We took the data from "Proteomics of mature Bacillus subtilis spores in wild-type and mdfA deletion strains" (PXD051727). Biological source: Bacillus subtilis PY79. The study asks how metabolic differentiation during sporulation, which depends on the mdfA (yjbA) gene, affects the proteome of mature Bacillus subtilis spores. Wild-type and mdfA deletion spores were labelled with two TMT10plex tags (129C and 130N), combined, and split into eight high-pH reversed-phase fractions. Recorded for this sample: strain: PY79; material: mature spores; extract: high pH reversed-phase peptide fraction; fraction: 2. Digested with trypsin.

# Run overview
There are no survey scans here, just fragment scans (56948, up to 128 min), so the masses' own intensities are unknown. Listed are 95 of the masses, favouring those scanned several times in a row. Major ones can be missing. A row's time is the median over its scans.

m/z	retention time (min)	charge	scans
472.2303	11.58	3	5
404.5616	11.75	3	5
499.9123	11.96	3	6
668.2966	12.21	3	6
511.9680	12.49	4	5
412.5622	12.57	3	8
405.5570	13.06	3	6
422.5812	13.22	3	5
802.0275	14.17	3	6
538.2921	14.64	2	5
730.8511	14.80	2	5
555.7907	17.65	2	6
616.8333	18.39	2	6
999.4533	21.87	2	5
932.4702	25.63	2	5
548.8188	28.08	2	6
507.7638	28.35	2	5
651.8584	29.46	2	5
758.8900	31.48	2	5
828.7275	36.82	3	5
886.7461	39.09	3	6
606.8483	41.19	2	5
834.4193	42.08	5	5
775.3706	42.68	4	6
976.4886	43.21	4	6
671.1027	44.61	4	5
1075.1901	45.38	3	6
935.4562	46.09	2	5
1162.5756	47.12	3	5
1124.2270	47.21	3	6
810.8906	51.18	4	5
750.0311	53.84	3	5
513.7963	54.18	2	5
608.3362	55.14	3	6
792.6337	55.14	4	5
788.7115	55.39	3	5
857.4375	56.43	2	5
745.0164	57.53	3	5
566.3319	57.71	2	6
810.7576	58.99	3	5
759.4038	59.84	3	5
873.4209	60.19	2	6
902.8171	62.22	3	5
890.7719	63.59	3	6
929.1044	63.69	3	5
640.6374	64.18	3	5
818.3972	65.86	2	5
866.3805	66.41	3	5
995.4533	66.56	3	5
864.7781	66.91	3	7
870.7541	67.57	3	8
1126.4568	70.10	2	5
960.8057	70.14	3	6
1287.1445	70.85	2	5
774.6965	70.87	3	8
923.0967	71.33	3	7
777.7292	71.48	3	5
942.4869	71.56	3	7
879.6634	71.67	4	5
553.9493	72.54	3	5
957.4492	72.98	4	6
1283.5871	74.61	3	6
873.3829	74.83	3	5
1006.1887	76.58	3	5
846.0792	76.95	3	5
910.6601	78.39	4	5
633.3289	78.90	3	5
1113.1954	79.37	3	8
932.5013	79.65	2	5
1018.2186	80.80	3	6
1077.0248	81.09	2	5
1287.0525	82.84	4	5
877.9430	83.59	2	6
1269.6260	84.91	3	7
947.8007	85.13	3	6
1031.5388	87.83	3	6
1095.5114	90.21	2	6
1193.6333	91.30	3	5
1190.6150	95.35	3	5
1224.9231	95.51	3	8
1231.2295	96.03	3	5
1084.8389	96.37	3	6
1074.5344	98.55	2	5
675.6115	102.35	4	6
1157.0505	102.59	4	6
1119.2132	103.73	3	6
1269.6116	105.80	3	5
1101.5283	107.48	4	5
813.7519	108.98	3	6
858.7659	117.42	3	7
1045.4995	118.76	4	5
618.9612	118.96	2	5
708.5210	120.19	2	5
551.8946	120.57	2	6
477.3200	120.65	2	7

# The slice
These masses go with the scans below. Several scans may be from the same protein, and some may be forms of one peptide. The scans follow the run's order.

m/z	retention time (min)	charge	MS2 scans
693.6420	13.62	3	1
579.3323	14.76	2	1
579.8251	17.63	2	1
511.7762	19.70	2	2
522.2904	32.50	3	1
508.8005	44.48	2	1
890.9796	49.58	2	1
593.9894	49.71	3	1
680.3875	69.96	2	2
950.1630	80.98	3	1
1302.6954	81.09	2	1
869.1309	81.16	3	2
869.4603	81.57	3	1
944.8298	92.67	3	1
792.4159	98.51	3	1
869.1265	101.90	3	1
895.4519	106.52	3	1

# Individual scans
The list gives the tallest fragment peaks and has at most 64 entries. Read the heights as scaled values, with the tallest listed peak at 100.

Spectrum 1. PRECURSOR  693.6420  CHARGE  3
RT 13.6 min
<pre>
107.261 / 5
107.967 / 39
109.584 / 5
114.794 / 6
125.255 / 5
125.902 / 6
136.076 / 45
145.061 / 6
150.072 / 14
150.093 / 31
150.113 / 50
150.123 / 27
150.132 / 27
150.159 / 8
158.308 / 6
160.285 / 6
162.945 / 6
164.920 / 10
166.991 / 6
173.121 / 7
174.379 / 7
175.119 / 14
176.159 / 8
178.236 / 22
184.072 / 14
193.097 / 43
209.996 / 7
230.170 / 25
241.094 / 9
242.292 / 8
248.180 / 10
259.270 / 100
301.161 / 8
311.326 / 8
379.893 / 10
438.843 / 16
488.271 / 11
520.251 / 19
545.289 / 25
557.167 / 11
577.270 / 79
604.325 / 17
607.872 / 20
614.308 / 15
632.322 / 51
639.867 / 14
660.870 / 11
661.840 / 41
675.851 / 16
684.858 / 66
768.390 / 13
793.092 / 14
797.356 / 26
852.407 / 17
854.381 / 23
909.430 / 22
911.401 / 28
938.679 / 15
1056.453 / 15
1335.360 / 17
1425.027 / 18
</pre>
Peak identities: no assignments
Interpretation: no peptide assigned

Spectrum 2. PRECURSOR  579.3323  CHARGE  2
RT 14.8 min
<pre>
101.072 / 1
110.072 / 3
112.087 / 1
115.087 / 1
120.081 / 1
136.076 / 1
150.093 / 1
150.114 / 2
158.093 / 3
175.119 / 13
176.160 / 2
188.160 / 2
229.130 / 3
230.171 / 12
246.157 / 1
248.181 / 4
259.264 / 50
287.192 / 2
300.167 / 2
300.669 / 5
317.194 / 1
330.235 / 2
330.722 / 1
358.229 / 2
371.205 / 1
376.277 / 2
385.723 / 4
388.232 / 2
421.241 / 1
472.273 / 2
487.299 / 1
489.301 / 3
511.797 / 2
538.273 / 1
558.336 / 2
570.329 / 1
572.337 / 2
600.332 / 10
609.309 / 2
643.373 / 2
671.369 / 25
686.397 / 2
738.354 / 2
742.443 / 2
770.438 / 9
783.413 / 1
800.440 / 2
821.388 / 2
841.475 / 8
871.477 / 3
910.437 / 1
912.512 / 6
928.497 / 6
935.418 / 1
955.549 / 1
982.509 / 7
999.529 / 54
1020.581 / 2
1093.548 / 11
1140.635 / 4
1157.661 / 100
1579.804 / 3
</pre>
Peak identities: 175.119 = y_1, 246.157 = y_2, 317.194 = y_3, 388.232 = y_4, 487.299 = y_5, 558.336 = y_6, 686.397 = y_7, 800.440 = y_8, 871.477 = y_9, 287.192 = b_1, 358.229 = b_2, 472.273 = b_3, 600.332 = b_4, 671.369 = b_5, 770.438 = b_6, 841.475 = b_7, 912.512 = b_8, 158.093 = y_1-NH3, 229.130 = y_2-NH3, 300.167 = y_3-NH3, 371.205 = y_4-NH3, 783.413 = y_8-NH3, 330.235 = a_2, 572.337 = a_4, 643.373 = a_5, 742.443 = a_6, 570.329 = parent-H2O(2+), 1157.661 = parent, 101.072 = immonium Q, 112.087 = immonium R-NH3, 230.171 = whole tag
Interpretation: [TMT6plex]-GANQAVAAAR, 0.99
From: Ribokinase (rbsK, P36945)

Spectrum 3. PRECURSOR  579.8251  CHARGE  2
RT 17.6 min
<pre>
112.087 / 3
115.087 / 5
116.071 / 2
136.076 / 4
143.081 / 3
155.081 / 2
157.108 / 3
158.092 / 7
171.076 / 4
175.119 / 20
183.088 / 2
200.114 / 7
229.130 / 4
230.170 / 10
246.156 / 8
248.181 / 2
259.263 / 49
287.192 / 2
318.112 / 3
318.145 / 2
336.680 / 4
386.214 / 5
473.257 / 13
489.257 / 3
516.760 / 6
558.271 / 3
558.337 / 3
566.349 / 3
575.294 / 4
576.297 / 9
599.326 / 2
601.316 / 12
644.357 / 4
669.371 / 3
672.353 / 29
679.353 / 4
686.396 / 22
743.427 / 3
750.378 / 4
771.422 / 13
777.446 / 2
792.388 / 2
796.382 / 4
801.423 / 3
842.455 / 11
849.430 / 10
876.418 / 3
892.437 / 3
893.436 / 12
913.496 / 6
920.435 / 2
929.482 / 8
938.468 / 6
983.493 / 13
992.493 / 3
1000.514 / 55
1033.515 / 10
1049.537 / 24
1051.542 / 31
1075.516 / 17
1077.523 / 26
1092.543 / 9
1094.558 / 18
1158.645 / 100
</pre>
Compared with scan 2, this peptide measures about 0.99 Da heavier. The peaks in common include that scan's b_1, y_1, y_2, y_6 and y_7. Shifted by that mass: that scan's b_3 to 473.257, b_4 to 601.316, b_5 to 672.353, b_6 to 771.422, b_7 to 842.455.
Peak identities: 175.119 = y_1, 246.156 = y_2, 558.337 = y_6, 686.396 = y_7, 801.423 = y_8, 287.192 = b_1, 473.257 = b_3, 601.316 = b_4, 672.353 = b_5, 771.422 = b_6, 842.455 = b_7, 913.496 = b_8, 157.108 = y_1-H2O, 158.092 = y_1-NH3, 229.130 = y_2-NH3, 669.371 = y_7-NH3, 644.357 = a_5, 743.427 = a_6, 1158.645 = parent, 112.087 = immonium R-NH3, 230.170 = whole tag
Interpretation: [TMT6plex]-GAN[Deamidated]QAVAAAR, 0.99
From: Ribokinase (rbsK, P36945)

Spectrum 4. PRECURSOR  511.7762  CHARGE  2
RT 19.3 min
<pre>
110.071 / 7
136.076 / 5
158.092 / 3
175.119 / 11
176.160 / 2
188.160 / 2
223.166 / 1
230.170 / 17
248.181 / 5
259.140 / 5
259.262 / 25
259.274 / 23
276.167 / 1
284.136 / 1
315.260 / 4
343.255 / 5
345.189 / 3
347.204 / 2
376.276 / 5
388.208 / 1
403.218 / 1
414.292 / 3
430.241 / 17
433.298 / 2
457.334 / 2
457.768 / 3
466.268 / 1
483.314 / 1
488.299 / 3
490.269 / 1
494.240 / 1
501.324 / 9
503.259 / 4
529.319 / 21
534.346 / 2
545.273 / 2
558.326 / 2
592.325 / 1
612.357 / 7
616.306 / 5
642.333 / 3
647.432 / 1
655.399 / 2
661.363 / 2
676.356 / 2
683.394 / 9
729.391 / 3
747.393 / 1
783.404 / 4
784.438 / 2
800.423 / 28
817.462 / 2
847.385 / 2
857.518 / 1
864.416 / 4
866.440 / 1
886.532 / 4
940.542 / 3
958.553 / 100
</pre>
Peak identities: 175.119 = y_1, 276.167 = y_2, 347.204 = y_3, 494.240 = y_4, 343.255 = b_1, 414.292 = b_2, 529.319 = b_3, 676.356 = b_4, 747.393 = b_5, 158.092 = y_1-NH3, 259.140 = y_2-NH3, 430.241 = y_4-CH4SO, 616.306 = y_6-CH4SO, 612.357 = b_4-CH4SO, 683.394 = b_5-CH4SO, 784.438 = b_6-CH4SO, 315.260 = a_1, 501.324 = a_3, 230.170 = whole tag
Interpretation: [TMT6plex]-LADM[Oxidation]ATR, 0.90
From: Acyl-CoA dehydrogenase (mmgC, P45857)

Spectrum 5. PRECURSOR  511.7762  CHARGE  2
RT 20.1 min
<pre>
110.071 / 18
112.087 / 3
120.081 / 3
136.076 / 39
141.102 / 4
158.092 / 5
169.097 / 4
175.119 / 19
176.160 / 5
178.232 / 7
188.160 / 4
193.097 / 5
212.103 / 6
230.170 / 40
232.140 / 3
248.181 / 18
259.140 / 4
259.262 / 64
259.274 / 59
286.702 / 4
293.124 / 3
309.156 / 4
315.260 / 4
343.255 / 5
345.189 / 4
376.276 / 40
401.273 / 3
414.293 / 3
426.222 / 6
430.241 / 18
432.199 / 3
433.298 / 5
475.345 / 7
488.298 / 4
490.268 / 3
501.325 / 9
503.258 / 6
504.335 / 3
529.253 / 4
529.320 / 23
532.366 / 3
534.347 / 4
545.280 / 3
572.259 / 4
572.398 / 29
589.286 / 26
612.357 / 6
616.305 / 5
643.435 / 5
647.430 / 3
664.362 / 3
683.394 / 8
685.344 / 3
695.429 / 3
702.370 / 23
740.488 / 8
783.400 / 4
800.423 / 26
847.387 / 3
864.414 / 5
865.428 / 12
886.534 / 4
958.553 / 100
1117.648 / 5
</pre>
The same precursor as scan 4. Shared peaks include that scan's b_1, b_2, b_3 and y_1.
Peak identities: 175.119 = y_1, 343.255 = b_1, 414.293 = b_2, 529.320 = b_3, 158.092 = y_1-NH3, 259.140 = y_2-NH3, 430.241 = y_4-CH4SO, 616.305 = y_6-CH4SO, 612.357 = b_4-CH4SO, 683.394 = b_5-CH4SO, 315.260 = a_1, 501.325 = a_3, 503.258 = parent-NH3(2+), 112.087 = immonium R-NH3, 230.170 = whole tag
Interpretation: [TMT6plex]-LADM[Oxidation]ATR, 0.90
From: Acyl-CoA dehydrogenase (mmgC, P45857)

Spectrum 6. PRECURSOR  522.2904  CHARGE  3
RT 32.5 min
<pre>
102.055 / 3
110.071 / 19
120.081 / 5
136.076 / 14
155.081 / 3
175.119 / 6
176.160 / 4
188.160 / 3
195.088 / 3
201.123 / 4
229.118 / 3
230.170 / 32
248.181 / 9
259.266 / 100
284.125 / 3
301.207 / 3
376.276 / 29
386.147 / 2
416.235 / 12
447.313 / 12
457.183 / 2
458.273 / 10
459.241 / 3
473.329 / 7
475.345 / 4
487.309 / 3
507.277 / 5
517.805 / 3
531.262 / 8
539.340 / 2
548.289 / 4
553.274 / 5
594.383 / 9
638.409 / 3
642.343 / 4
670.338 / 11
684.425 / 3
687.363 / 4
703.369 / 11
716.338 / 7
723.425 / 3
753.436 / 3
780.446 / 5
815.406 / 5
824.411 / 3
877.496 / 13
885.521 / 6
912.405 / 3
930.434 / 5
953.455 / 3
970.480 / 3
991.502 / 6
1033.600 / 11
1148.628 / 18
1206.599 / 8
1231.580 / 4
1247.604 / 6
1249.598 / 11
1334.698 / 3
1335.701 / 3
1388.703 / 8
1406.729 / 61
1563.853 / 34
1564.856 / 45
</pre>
Peak identities: 376.276 = y_1, 447.313 = y_2, 594.383 = y_3, 723.425 = y_4, 780.446 = y_5, 877.496 = y_6, 1033.600 = y_7, 1148.628 = y_8, 301.207 = b_1, 416.235 = b_2, 531.262 = b_3, 687.363 = b_4, 970.480 = b_7, 670.338 = b_4-NH3, 824.411 = b_6-NH3, 953.455 = b_7-NH3, 1563.853 = parent, 284.125 = internal PGE, 102.055 = immonium E, 120.081 = immonium F, 230.170 = whole tag, 1564.856 = parent M+1
Interpretation: [TMT6plex]-ADDRPGEFAK[TMT6plex] picked at isotope +1, 0.99
From: Putative cysteine protease YraA (yraA, O06006)

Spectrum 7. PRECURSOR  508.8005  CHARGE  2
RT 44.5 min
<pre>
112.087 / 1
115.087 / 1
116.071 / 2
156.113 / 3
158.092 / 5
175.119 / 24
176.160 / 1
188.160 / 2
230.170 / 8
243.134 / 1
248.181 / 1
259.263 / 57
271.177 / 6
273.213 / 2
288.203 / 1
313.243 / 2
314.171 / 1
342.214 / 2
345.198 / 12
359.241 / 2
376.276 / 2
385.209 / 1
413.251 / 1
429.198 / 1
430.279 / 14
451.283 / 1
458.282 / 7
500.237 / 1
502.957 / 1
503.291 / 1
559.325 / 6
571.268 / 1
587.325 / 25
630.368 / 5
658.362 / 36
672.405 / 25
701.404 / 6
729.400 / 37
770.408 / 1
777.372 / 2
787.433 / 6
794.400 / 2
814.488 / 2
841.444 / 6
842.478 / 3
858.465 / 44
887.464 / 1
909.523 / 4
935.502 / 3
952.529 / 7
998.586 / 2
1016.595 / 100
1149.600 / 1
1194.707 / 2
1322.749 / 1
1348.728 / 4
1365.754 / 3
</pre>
Peak identities: 175.119 = y_1, 288.203 = y_2, 359.241 = y_3, 430.279 = y_4, 559.325 = y_5, 672.405 = y_6, 345.198 = b_1, 458.282 = b_2, 587.325 = b_3, 658.362 = b_4, 729.400 = b_5, 842.478 = b_6, 158.092 = y_1-NH3, 271.177 = y_2-NH3, 342.214 = y_3-NH3, 413.251 = y_4-NH3, 630.368 = a_4, 701.404 = a_5, 814.488 = a_6, 1016.595 = parent, 243.134 = internal IE, 314.171 = internal IEA, 385.209 = internal IEAA, 112.087 = immonium R-NH3, 230.170 = whole tag
Interpretation: [TMT6plex]-DIEAALR, 0.99
From: Ribokinase (rbsK, P36945)

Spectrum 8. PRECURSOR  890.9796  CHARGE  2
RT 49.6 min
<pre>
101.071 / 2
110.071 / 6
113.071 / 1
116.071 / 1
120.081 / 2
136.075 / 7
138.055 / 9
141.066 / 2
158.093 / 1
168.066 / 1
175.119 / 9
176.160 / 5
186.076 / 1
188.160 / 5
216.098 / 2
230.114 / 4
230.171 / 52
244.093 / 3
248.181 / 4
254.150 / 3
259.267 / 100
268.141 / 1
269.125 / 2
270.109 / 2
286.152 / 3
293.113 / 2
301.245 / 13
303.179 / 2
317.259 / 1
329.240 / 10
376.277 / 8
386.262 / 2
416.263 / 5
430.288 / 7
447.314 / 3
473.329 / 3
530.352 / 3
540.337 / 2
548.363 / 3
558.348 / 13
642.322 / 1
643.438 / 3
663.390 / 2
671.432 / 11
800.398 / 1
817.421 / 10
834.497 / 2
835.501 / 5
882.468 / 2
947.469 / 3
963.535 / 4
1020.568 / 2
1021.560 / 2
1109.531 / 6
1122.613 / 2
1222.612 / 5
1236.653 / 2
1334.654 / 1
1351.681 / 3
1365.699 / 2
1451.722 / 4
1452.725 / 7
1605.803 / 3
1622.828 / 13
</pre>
Peak identities: 175.119 = y_1, 303.179 = y_2, 416.263 = y_3, 817.421 = y_7, 1109.531 = y_9, 1222.612 = y_10, 1451.722 = y_12, 329.240 = b_1, 430.288 = b_2, 558.348 = b_3, 671.432 = b_4, 834.497 = b_5, 963.535 = b_6, 1020.568 = b_7, 158.093 = y_1-NH3, 286.152 = y_2-NH3, 642.322 = y_5-NH3, 800.398 = y_7-NH3, 540.337 = b_3-H2O, 301.245 = a_1, 530.352 = a_3, 643.438 = a_4, 101.071 = immonium Q, 136.075 = immonium Y, 230.171 = whole tag, 835.501 = b_5 M+1, 1452.725 = y_12 M+1
Interpretation: [TMT6plex]-VTQIYEGTNEIQR picked at isotope +1, 0.99
From: Acyl-CoA dehydrogenase (mmgC, P45857)

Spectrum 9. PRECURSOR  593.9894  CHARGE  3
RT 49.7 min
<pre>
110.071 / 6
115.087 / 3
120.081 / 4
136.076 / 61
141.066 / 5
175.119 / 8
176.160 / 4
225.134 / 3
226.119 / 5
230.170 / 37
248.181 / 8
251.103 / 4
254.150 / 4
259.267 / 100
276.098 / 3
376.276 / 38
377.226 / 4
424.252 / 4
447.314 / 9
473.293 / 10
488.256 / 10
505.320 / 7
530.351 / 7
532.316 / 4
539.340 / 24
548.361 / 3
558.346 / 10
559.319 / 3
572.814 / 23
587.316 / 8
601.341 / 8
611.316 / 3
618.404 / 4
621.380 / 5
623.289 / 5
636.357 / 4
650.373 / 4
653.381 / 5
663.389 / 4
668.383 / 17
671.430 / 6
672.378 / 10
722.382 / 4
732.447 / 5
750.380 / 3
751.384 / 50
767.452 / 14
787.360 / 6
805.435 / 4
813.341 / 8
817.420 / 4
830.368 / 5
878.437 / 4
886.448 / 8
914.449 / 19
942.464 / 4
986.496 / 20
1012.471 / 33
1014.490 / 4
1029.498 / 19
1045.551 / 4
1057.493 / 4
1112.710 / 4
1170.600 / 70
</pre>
Peak identities: no assignments
Interpretation: no reliable match

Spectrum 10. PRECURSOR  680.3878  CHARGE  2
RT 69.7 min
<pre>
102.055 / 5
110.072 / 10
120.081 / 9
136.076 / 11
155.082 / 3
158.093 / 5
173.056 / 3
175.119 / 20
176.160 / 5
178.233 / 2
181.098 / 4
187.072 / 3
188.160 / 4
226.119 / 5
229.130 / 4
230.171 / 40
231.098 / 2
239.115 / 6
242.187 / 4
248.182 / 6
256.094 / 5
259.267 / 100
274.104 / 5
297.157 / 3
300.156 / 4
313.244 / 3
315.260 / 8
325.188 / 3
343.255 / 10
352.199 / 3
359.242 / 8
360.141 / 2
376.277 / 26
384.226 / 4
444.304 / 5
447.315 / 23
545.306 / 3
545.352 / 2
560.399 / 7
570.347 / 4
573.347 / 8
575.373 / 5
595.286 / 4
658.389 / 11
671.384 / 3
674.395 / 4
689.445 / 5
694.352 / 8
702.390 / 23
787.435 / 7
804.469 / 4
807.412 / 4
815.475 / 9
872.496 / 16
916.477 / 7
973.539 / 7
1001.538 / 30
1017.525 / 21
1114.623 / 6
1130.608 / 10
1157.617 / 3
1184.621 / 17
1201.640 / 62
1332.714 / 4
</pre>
Peak identities: 175.119 = y_1, 359.242 = y_3, 545.306 = y_5, 658.389 = y_6, 787.435 = y_7, 916.477 = y_8, 1017.525 = y_9, 343.255 = b_1, 444.304 = b_2, 573.347 = b_3, 702.390 = b_4, 815.475 = b_5, 872.496 = b_6, 1001.538 = b_7, 1114.623 = b_8, 158.093 = y_1-NH3, 229.130 = y_2-NH3, 315.260 = a_1, 545.352 = a_3, 674.395 = a_4, 973.539 = a_7, 671.384 = parent-H2O(2+), 300.156 = internal ELG, 360.141 = internal TEE, 102.055 = immonium E, 230.171 = whole tag
Interpretation: [TMT6plex]-LTEELGELAR, 0.99
From: Uncharacterized protein YpjD (ypjD, P42979)

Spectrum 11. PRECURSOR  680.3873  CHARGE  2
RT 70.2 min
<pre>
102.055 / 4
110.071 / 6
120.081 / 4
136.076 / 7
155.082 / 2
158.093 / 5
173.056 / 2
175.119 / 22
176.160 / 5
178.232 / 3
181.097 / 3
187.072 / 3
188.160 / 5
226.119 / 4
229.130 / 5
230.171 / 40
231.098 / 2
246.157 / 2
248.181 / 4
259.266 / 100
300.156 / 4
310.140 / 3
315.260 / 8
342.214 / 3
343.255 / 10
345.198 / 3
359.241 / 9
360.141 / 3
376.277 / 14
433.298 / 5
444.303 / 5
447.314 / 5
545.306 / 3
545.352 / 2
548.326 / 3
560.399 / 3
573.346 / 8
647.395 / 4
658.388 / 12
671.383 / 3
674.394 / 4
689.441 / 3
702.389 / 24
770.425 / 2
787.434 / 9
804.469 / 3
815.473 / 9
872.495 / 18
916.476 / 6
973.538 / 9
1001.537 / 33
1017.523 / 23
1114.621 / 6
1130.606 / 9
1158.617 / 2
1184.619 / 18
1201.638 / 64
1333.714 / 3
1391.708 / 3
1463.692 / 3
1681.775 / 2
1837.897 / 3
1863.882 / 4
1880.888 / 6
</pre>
The same precursor as scan 10. The peaks in common include scan 10's b_8, y_1, y_3, y_5, y_6, y_7, y_8 and y_9.
Peak identities: 175.119 = y_1, 246.157 = y_2, 359.241 = y_3, 545.306 = y_5, 658.388 = y_6, 787.434 = y_7, 916.476 = y_8, 1017.523 = y_9, 343.255 = b_1, 444.303 = b_2, 573.346 = b_3, 702.389 = b_4, 815.473 = b_5, 872.495 = b_6, 1001.537 = b_7, 1114.621 = b_8, 158.093 = y_1-NH3, 229.130 = y_2-NH3, 342.214 = y_3-NH3, 315.260 = a_1, 545.352 = a_3, 674.394 = a_4, 973.538 = a_7, 671.383 = parent-H2O(2+), 300.156 = internal ELG, 360.141 = internal TEE, 102.055 = immonium E, 230.171 = whole tag
Interpretation: [TMT6plex]-LTEELGELAR, 0.99
From: Uncharacterized protein YpjD (ypjD, P42979)

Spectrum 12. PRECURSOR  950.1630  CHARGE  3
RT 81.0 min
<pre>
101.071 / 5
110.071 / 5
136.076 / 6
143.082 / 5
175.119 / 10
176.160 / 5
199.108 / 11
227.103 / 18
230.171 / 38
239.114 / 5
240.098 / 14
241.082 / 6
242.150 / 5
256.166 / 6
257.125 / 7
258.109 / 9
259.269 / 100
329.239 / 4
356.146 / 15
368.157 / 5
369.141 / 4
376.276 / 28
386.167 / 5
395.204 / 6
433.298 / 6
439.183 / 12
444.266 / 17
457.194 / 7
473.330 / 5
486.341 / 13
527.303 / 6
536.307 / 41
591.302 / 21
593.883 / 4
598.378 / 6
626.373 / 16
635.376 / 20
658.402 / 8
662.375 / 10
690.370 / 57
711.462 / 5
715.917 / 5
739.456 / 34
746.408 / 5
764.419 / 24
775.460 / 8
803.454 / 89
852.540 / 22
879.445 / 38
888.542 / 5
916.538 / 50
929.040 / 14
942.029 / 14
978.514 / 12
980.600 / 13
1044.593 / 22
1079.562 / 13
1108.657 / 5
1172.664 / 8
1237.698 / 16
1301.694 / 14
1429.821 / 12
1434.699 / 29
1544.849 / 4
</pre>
Peak identities: 376.276 = y_1, 536.307 = y_2, 635.376 = y_3, 764.419 = y_4, 879.445 = y_5, 978.514 = y_6, 1079.562 = y_7, 1434.699 = y_10, 329.239 = b_1, 444.266 = b_2, 591.302 = b_3, 690.370 = b_4, 803.454 = b_5, 916.538 = b_6, 1044.593 = b_7, 1172.664 = b_8, 1301.694 = b_9, 746.408 = y_4-H2O, 527.303 = b_3-CH4SO, 626.373 = b_4-CH4SO, 739.456 = b_5-CH4SO, 852.540 = b_6-CH4SO, 980.600 = b_7-CH4SO, 1108.657 = b_8-CH4SO, 1237.698 = b_9-CH4SO, 662.375 = a_4, 775.460 = a_5, 888.542 = a_6, 199.108 = internal PE-CO, 227.103 = internal PE, 240.098 = internal QE-H2O, 242.150 = internal IQ, 257.125 = internal QQ, 258.109 = internal QE, 356.146 = internal PEE, 368.157 = internal QQE-H2O, 386.167 = internal QQE, 457.194 = internal PEET, 101.071 = immonium Q, 230.171 = whole tag
Interpretation: [TMT6plex]-VDM[Oxidation]VLIQQEIPEETVDEVC[Carbamidomethyl]K[TMT6plex], 0.99
From: Ribokinase (rbsK, P36945)

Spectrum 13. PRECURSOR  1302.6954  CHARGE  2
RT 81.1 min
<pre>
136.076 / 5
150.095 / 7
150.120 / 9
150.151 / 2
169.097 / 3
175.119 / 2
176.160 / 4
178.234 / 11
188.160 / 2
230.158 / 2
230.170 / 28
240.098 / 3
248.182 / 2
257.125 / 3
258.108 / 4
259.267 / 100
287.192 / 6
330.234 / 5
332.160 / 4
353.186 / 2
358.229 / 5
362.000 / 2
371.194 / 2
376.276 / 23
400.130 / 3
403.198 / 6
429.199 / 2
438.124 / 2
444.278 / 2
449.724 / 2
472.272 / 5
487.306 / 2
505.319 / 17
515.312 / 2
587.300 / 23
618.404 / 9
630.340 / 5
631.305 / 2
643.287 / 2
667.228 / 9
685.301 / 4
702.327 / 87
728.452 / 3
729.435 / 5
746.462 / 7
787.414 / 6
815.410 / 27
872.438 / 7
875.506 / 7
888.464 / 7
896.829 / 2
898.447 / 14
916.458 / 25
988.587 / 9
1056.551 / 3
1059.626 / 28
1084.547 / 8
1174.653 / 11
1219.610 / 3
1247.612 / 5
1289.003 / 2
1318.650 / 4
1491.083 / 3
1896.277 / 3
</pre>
Peak identities: 376.276 = y_1, 505.319 = y_2, 618.404 = y_3, 746.462 = y_4, 875.506 = y_5, 988.587 = y_6, 1059.626 = y_7, 287.192 = b_1, 358.229 = b_2, 472.272 = b_3, 587.300 = b_4, 702.327 = b_5, 815.410 = b_6, 916.458 = b_7, 1084.547 = b_9, 1247.612 = b_10, 1318.650 = b_11, 487.306 = y_2-H2O, 728.452 = y_4-H2O, 729.435 = y_4-NH3, 685.301 = b_5-NH3, 898.447 = b_7-H2O, 330.234 = a_2, 444.278 = a_3, 787.414 = a_6, 888.464 = a_7, 1056.551 = a_9, 1219.610 = a_10, 169.097 = internal PA, 240.098 = internal EQ-H2O, 258.108 = internal EQ, 332.160 = internal PAY, 371.194 = internal LEQ, 403.198 = internal PAYA, 136.076 = immonium Y, 230.170 = whole tag
Interpretation: [TMT6plex]-GANDDITPAYALNALEQIEK[TMT6plex], 0.99
From: Ribokinase (rbsK, P36945)

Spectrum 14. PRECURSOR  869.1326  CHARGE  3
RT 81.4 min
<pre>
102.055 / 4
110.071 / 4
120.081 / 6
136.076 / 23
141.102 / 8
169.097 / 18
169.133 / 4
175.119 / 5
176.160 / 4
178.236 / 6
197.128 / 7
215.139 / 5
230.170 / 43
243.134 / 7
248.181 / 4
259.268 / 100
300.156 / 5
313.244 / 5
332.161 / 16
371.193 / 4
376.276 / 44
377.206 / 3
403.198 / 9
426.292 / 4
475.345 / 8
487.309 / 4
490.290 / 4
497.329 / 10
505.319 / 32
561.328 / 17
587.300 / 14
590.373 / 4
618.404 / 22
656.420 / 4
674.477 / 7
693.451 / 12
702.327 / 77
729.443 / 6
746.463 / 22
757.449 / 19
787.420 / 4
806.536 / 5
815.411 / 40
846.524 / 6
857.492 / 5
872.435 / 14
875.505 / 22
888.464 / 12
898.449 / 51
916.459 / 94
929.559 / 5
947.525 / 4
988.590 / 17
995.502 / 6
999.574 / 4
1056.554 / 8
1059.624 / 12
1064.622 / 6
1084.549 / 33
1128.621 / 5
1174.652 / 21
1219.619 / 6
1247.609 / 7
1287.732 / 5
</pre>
Against scan 13, the neutral mass is about 1.00 Da heavier. The peaks in common include that scan's b_10, y_1, y_2, y_3, y_4, y_5, y_6 and y_7.
Peak identities: 376.276 = y_1, 505.319 = y_2, 618.404 = y_3, 746.463 = y_4, 875.505 = y_5, 988.590 = y_6, 1059.624 = y_7, 1174.652 = y_8, 1287.732 = y_9, 587.300 = b_4, 702.327 = b_5, 815.411 = b_6, 916.459 = b_7, 1084.549 = b_9, 1247.609 = b_10, 487.309 = y_2-H2O, 729.443 = y_4-NH3, 857.492 = y_5-H2O, 898.449 = b_7-H2O, 995.502 = b_8-H2O, 787.420 = a_6, 888.464 = a_7, 1056.554 = a_9, 1219.619 = a_10, 141.102 = internal PA-CO, 169.097 = internal PA, 197.128 = internal IT-H2O, 215.139 = internal IT, 243.134 = internal LE, 300.156 = internal ALN[Deamidated], 332.161 = internal PAY, 371.193 = internal LEQ, 403.198 = internal PAYA, 102.055 = immonium E, 136.076 = immonium Y, 230.170 = whole tag
Interpretation: [TMT6plex]-GANDDITPAYALN[Deamidated]ALEQIEK[TMT6plex], 0.90
From: Ribokinase (rbsK, P36945)

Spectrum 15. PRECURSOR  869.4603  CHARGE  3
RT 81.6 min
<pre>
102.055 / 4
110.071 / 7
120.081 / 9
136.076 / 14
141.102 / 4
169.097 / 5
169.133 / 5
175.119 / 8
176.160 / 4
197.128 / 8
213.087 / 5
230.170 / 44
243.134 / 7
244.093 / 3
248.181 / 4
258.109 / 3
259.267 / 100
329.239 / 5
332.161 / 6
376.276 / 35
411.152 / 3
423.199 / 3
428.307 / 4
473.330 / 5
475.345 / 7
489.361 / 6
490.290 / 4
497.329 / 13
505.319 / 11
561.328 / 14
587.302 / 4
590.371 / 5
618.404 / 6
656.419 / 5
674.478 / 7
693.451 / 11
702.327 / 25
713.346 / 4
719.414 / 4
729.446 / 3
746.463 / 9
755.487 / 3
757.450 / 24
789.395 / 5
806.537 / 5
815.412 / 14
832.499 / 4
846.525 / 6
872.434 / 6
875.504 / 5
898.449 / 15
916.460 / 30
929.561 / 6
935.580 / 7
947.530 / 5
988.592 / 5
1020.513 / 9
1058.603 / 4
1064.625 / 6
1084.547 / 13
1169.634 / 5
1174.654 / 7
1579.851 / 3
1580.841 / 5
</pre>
Peak identities: 376.276 = y_1, 505.319 = y_2, 618.404 = y_3, 746.463 = y_4, 875.504 = y_5, 988.592 = y_6, 1174.654 = y_8, 587.302 = b_4, 702.327 = b_5, 815.412 = b_6, 916.460 = b_7, 1084.547 = b_9, 898.449 = b_7-H2O, 332.161 = internal PAY, 102.055 = immonium E, 136.076 = immonium Y, 230.170 = whole tag
Interpretation: [TMT6plex]-GANDDITPAYALN[Deamidated]ALEQIEK[TMT6plex] picked at isotope +1, 0.90
From: Ribokinase (rbsK, P36945)

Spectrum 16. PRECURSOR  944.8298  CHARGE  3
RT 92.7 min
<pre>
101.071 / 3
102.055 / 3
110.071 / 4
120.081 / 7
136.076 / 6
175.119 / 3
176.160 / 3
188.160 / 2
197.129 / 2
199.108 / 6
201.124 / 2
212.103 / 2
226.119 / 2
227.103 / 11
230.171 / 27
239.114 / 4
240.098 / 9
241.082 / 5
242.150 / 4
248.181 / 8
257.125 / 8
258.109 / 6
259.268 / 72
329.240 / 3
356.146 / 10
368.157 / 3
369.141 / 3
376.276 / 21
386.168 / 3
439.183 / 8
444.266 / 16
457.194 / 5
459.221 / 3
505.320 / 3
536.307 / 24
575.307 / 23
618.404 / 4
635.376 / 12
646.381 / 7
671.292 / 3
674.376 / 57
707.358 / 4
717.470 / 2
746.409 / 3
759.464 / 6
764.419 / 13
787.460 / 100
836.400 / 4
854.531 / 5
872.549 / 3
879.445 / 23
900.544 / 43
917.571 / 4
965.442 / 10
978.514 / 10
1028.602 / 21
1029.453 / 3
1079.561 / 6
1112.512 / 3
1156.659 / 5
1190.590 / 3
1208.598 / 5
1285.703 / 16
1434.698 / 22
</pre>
Compared with scan 12, this peptide measures about 16.00 Da lighter. Shared peaks include scan 12's y_1, y_2, y_3, y_4, y_5, y_6, y_7 and y_10. Shifted by that mass: that scan's b_3 to 575.307, b_4 to 674.376, b_5 to 787.460, b_6 to 900.544, b_7 to 1028.602.
Peak identities: 376.276 = y_1, 536.307 = y_2, 635.376 = y_3, 764.419 = y_4, 879.445 = y_5, 978.514 = y_6, 1079.561 = y_7, 1208.598 = y_8, 1434.698 = y_10, 329.240 = b_1, 444.266 = b_2, 575.307 = b_3, 674.376 = b_4, 787.460 = b_5, 900.544 = b_6, 1028.602 = b_7, 1156.659 = b_8, 1285.703 = b_9, 746.409 = y_4-H2O, 1190.590 = y_8-H2O, 646.381 = a_4, 759.464 = a_5, 872.549 = a_6, 199.108 = internal PE-CO, 201.124 = internal TV, 227.103 = internal PE, 240.098 = internal QE-H2O, 242.150 = internal IQ, 257.125 = internal QQ, 258.109 = internal QE, 356.146 = internal PEE, 368.157 = internal QQE-H2O, 386.168 = internal QQE, 457.194 = internal PEET, 671.292 = internal PEETVD, 101.071 = immonium Q, 102.055 = immonium E, 230.171 = whole tag
Interpretation: [TMT6plex]-VDMVLIQQEIPEETVDEVC[Carbamidomethyl]K[TMT6plex], 0.99
From: Ribokinase (rbsK, P36945)

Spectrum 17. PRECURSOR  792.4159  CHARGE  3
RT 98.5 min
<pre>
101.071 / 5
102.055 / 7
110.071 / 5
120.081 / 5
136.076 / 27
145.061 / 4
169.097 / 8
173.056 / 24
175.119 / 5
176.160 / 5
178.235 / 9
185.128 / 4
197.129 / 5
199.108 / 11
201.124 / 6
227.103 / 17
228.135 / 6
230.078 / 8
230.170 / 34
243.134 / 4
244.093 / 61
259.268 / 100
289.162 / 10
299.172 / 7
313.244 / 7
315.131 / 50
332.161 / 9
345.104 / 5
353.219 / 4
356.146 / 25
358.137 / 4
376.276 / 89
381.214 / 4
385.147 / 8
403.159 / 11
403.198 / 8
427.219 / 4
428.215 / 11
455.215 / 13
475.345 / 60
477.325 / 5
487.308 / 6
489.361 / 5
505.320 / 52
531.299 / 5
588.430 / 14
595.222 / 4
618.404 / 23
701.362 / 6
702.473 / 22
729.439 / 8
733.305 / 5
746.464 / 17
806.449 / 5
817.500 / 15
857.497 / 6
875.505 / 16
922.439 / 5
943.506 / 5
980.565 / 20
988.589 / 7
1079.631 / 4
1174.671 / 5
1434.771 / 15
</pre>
Against scan 13, the neutral mass is about 229.15 Da lighter. Recurring here: scan 13's y_1, y_2, y_3, y_4, y_5 and y_6.
Peak identities: 376.276 = y_1, 505.320 = y_2, 618.404 = y_3, 746.464 = y_4, 875.505 = y_5, 988.589 = y_6, 358.137 = b_4, 487.308 = y_2-H2O, 729.439 = y_4-NH3, 857.497 = y_5-H2O, 101.071 = a_2, 299.172 = internal ALN, 332.161 = internal PAY, 345.104 = internal NDD, 403.198 = internal PAYA, 427.219 = internal DITP, 428.215 = internal NALE, 102.055 = immonium E, 136.076 = immonium Y, 230.170 = whole tag
Interpretation: GANDDITPAYALNALEQIEK[TMT6plex], 0.90
From: Ribokinase (rbsK, P36945)

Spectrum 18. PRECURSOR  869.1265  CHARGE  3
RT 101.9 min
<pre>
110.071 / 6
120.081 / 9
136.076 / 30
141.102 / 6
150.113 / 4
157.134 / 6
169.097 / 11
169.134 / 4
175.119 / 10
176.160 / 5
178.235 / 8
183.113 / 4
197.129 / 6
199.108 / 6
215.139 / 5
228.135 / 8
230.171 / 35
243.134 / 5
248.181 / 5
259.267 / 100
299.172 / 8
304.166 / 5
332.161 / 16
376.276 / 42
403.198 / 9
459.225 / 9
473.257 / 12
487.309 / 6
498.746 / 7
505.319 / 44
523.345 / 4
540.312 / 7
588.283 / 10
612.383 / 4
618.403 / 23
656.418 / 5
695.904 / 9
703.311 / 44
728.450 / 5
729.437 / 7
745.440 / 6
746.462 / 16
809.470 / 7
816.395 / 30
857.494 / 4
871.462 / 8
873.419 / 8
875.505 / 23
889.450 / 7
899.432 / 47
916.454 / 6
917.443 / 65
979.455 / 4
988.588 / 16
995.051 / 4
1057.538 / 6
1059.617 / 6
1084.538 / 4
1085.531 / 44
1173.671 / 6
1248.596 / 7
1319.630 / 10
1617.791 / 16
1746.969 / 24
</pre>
Same precursor as scan 14, but 20 min later. A modification may sit on another residue here, which would move the fragments between the two sites. Recurring here: that scan's y_1, y_2, y_3, y_4, y_5, y_6 and y_7.
Peak identities: 376.276 = y_1, 505.319 = y_2, 618.403 = y_3, 746.462 = y_4, 875.505 = y_5, 988.588 = y_6, 1059.617 = y_7, 1173.671 = y_8, 473.257 = b_3, 588.283 = b_4, 703.311 = b_5, 816.395 = b_6, 917.443 = b_7, 1085.531 = b_9, 1248.596 = b_10, 1319.630 = b_11, 1617.791 = b_14, 487.309 = y_2-H2O, 728.450 = y_4-H2O, 729.437 = y_4-NH3, 857.494 = y_5-H2O, 899.432 = b_7-H2O, 889.450 = a_7, 1057.538 = a_9, 141.102 = internal PA-CO, 169.097 = internal PA, 197.129 = internal IT-H2O, 199.108 = internal TP, 215.139 = internal IT, 228.135 = internal LN, 243.134 = internal LE, 299.172 = internal ALN, 332.161 = internal PAY, 403.198 = internal PAYA, 136.076 = immonium Y, 230.171 = whole tag
Interpretation: [TMT6plex]-GAN[Deamidated]DDITPAYALNALEQIEK[TMT6plex], 0.95
From: Ribokinase (rbsK, P36945)

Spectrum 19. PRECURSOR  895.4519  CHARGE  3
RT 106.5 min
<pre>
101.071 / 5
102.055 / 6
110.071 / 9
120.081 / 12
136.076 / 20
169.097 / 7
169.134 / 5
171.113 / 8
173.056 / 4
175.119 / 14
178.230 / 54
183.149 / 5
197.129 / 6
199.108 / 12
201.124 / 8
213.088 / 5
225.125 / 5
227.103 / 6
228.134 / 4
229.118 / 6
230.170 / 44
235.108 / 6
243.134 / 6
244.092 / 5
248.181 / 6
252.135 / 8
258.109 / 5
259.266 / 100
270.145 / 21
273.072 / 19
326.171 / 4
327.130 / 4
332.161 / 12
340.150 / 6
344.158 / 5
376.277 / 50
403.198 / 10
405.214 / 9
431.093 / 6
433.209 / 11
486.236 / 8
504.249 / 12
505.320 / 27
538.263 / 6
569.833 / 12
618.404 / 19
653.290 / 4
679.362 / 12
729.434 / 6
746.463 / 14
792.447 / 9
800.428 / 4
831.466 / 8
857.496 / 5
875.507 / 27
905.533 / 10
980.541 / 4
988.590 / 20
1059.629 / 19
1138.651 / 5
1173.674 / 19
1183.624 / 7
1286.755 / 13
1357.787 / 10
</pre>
Compared with scan 13, this peptide measures about 79.96 Da heavier. The peaks in common include that scan's y_1, y_2, y_3, y_4, y_5, y_6 and y_7.
Peak identities: 376.277 = y_1, 505.320 = y_2, 618.404 = y_3, 746.463 = y_4, 875.507 = y_5, 988.590 = y_6, 1059.629 = y_7, 1173.674 = y_8, 1286.755 = y_9, 1357.787 = y_10, 729.434 = y_4-NH3, 857.496 = y_5-H2O, 332.161 = internal PAY, 403.198 = internal PAYA, 101.071 = immonium Q, 102.055 = immonium E, 136.076 = immonium Y, 230.170 = whole tag
Interpretation: [TMT6plex]-GANDDIT[Phospho]PAYALNALEQIEK[TMT6plex], 0.85
From: Ribokinase (rbsK, P36945)

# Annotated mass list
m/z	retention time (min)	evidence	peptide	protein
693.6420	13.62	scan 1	unknown	-
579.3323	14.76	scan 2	[TMT6plex]-GANQAVAAAR	rbsK
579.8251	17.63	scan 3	[TMT6plex]-GAN[Deamidated]QAVAAAR	rbsK
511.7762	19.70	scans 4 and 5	[TMT6plex]-LADM[Oxidation]ATR	mmgC
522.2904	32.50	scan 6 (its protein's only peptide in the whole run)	[TMT6plex]-ADDRPGEFAK[TMT6plex] picked at isotope +1	yraA (rests on one peptide)
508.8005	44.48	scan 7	[TMT6plex]-DIEAALR	rbsK
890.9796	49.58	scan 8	[TMT6plex]-VTQIYEGTNEIQR picked at isotope +1	mmgC
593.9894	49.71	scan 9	unknown	-
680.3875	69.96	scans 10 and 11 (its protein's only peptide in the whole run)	[TMT6plex]-LTEELGELAR	ypjD (rests on one peptide)
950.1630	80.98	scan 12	[TMT6plex]-VDM[Oxidation]VLIQQEIPEETVDEVC[Carbamidomethyl]K[TMT6plex]	rbsK
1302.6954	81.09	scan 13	[TMT6plex]-GANDDITPAYALNALEQIEK[TMT6plex]	rbsK
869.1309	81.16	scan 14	[TMT6plex]-GANDDITPAYALN[Deamidated]ALEQIEK[TMT6plex]	rbsK
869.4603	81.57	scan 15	[TMT6plex]-GANDDITPAYALN[Deamidated]ALEQIEK[TMT6plex] picked at isotope +1	rbsK
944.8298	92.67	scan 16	[TMT6plex]-VDMVLIQQEIPEETVDEVC[Carbamidomethyl]K[TMT6plex]	rbsK
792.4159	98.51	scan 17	GANDDITPAYALNALEQIEK[TMT6plex]	rbsK
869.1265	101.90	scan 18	[TMT6plex]-GAN[Deamidated]DDITPAYALNALEQIEK[TMT6plex]	rbsK
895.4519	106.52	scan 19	[TMT6plex]-GANDDIT[Phospho]PAYALNALEQIEK[TMT6plex]	rbsK

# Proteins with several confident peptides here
- Scans 2, 3, 7, 12, 13, 14, 15, 16, 17, 18 and 19: 4 peptides of Ribokinase (rbsK, P36945). These scans cover residues 41-50, 111-150 and 257-263 of its 293 residues.
- Scans 4, 5 and 8: 2 peptides of Acyl-CoA dehydrogenase (mmgC, P45857). These scans cover residues 283-289 and 356-368 of its 379 residues.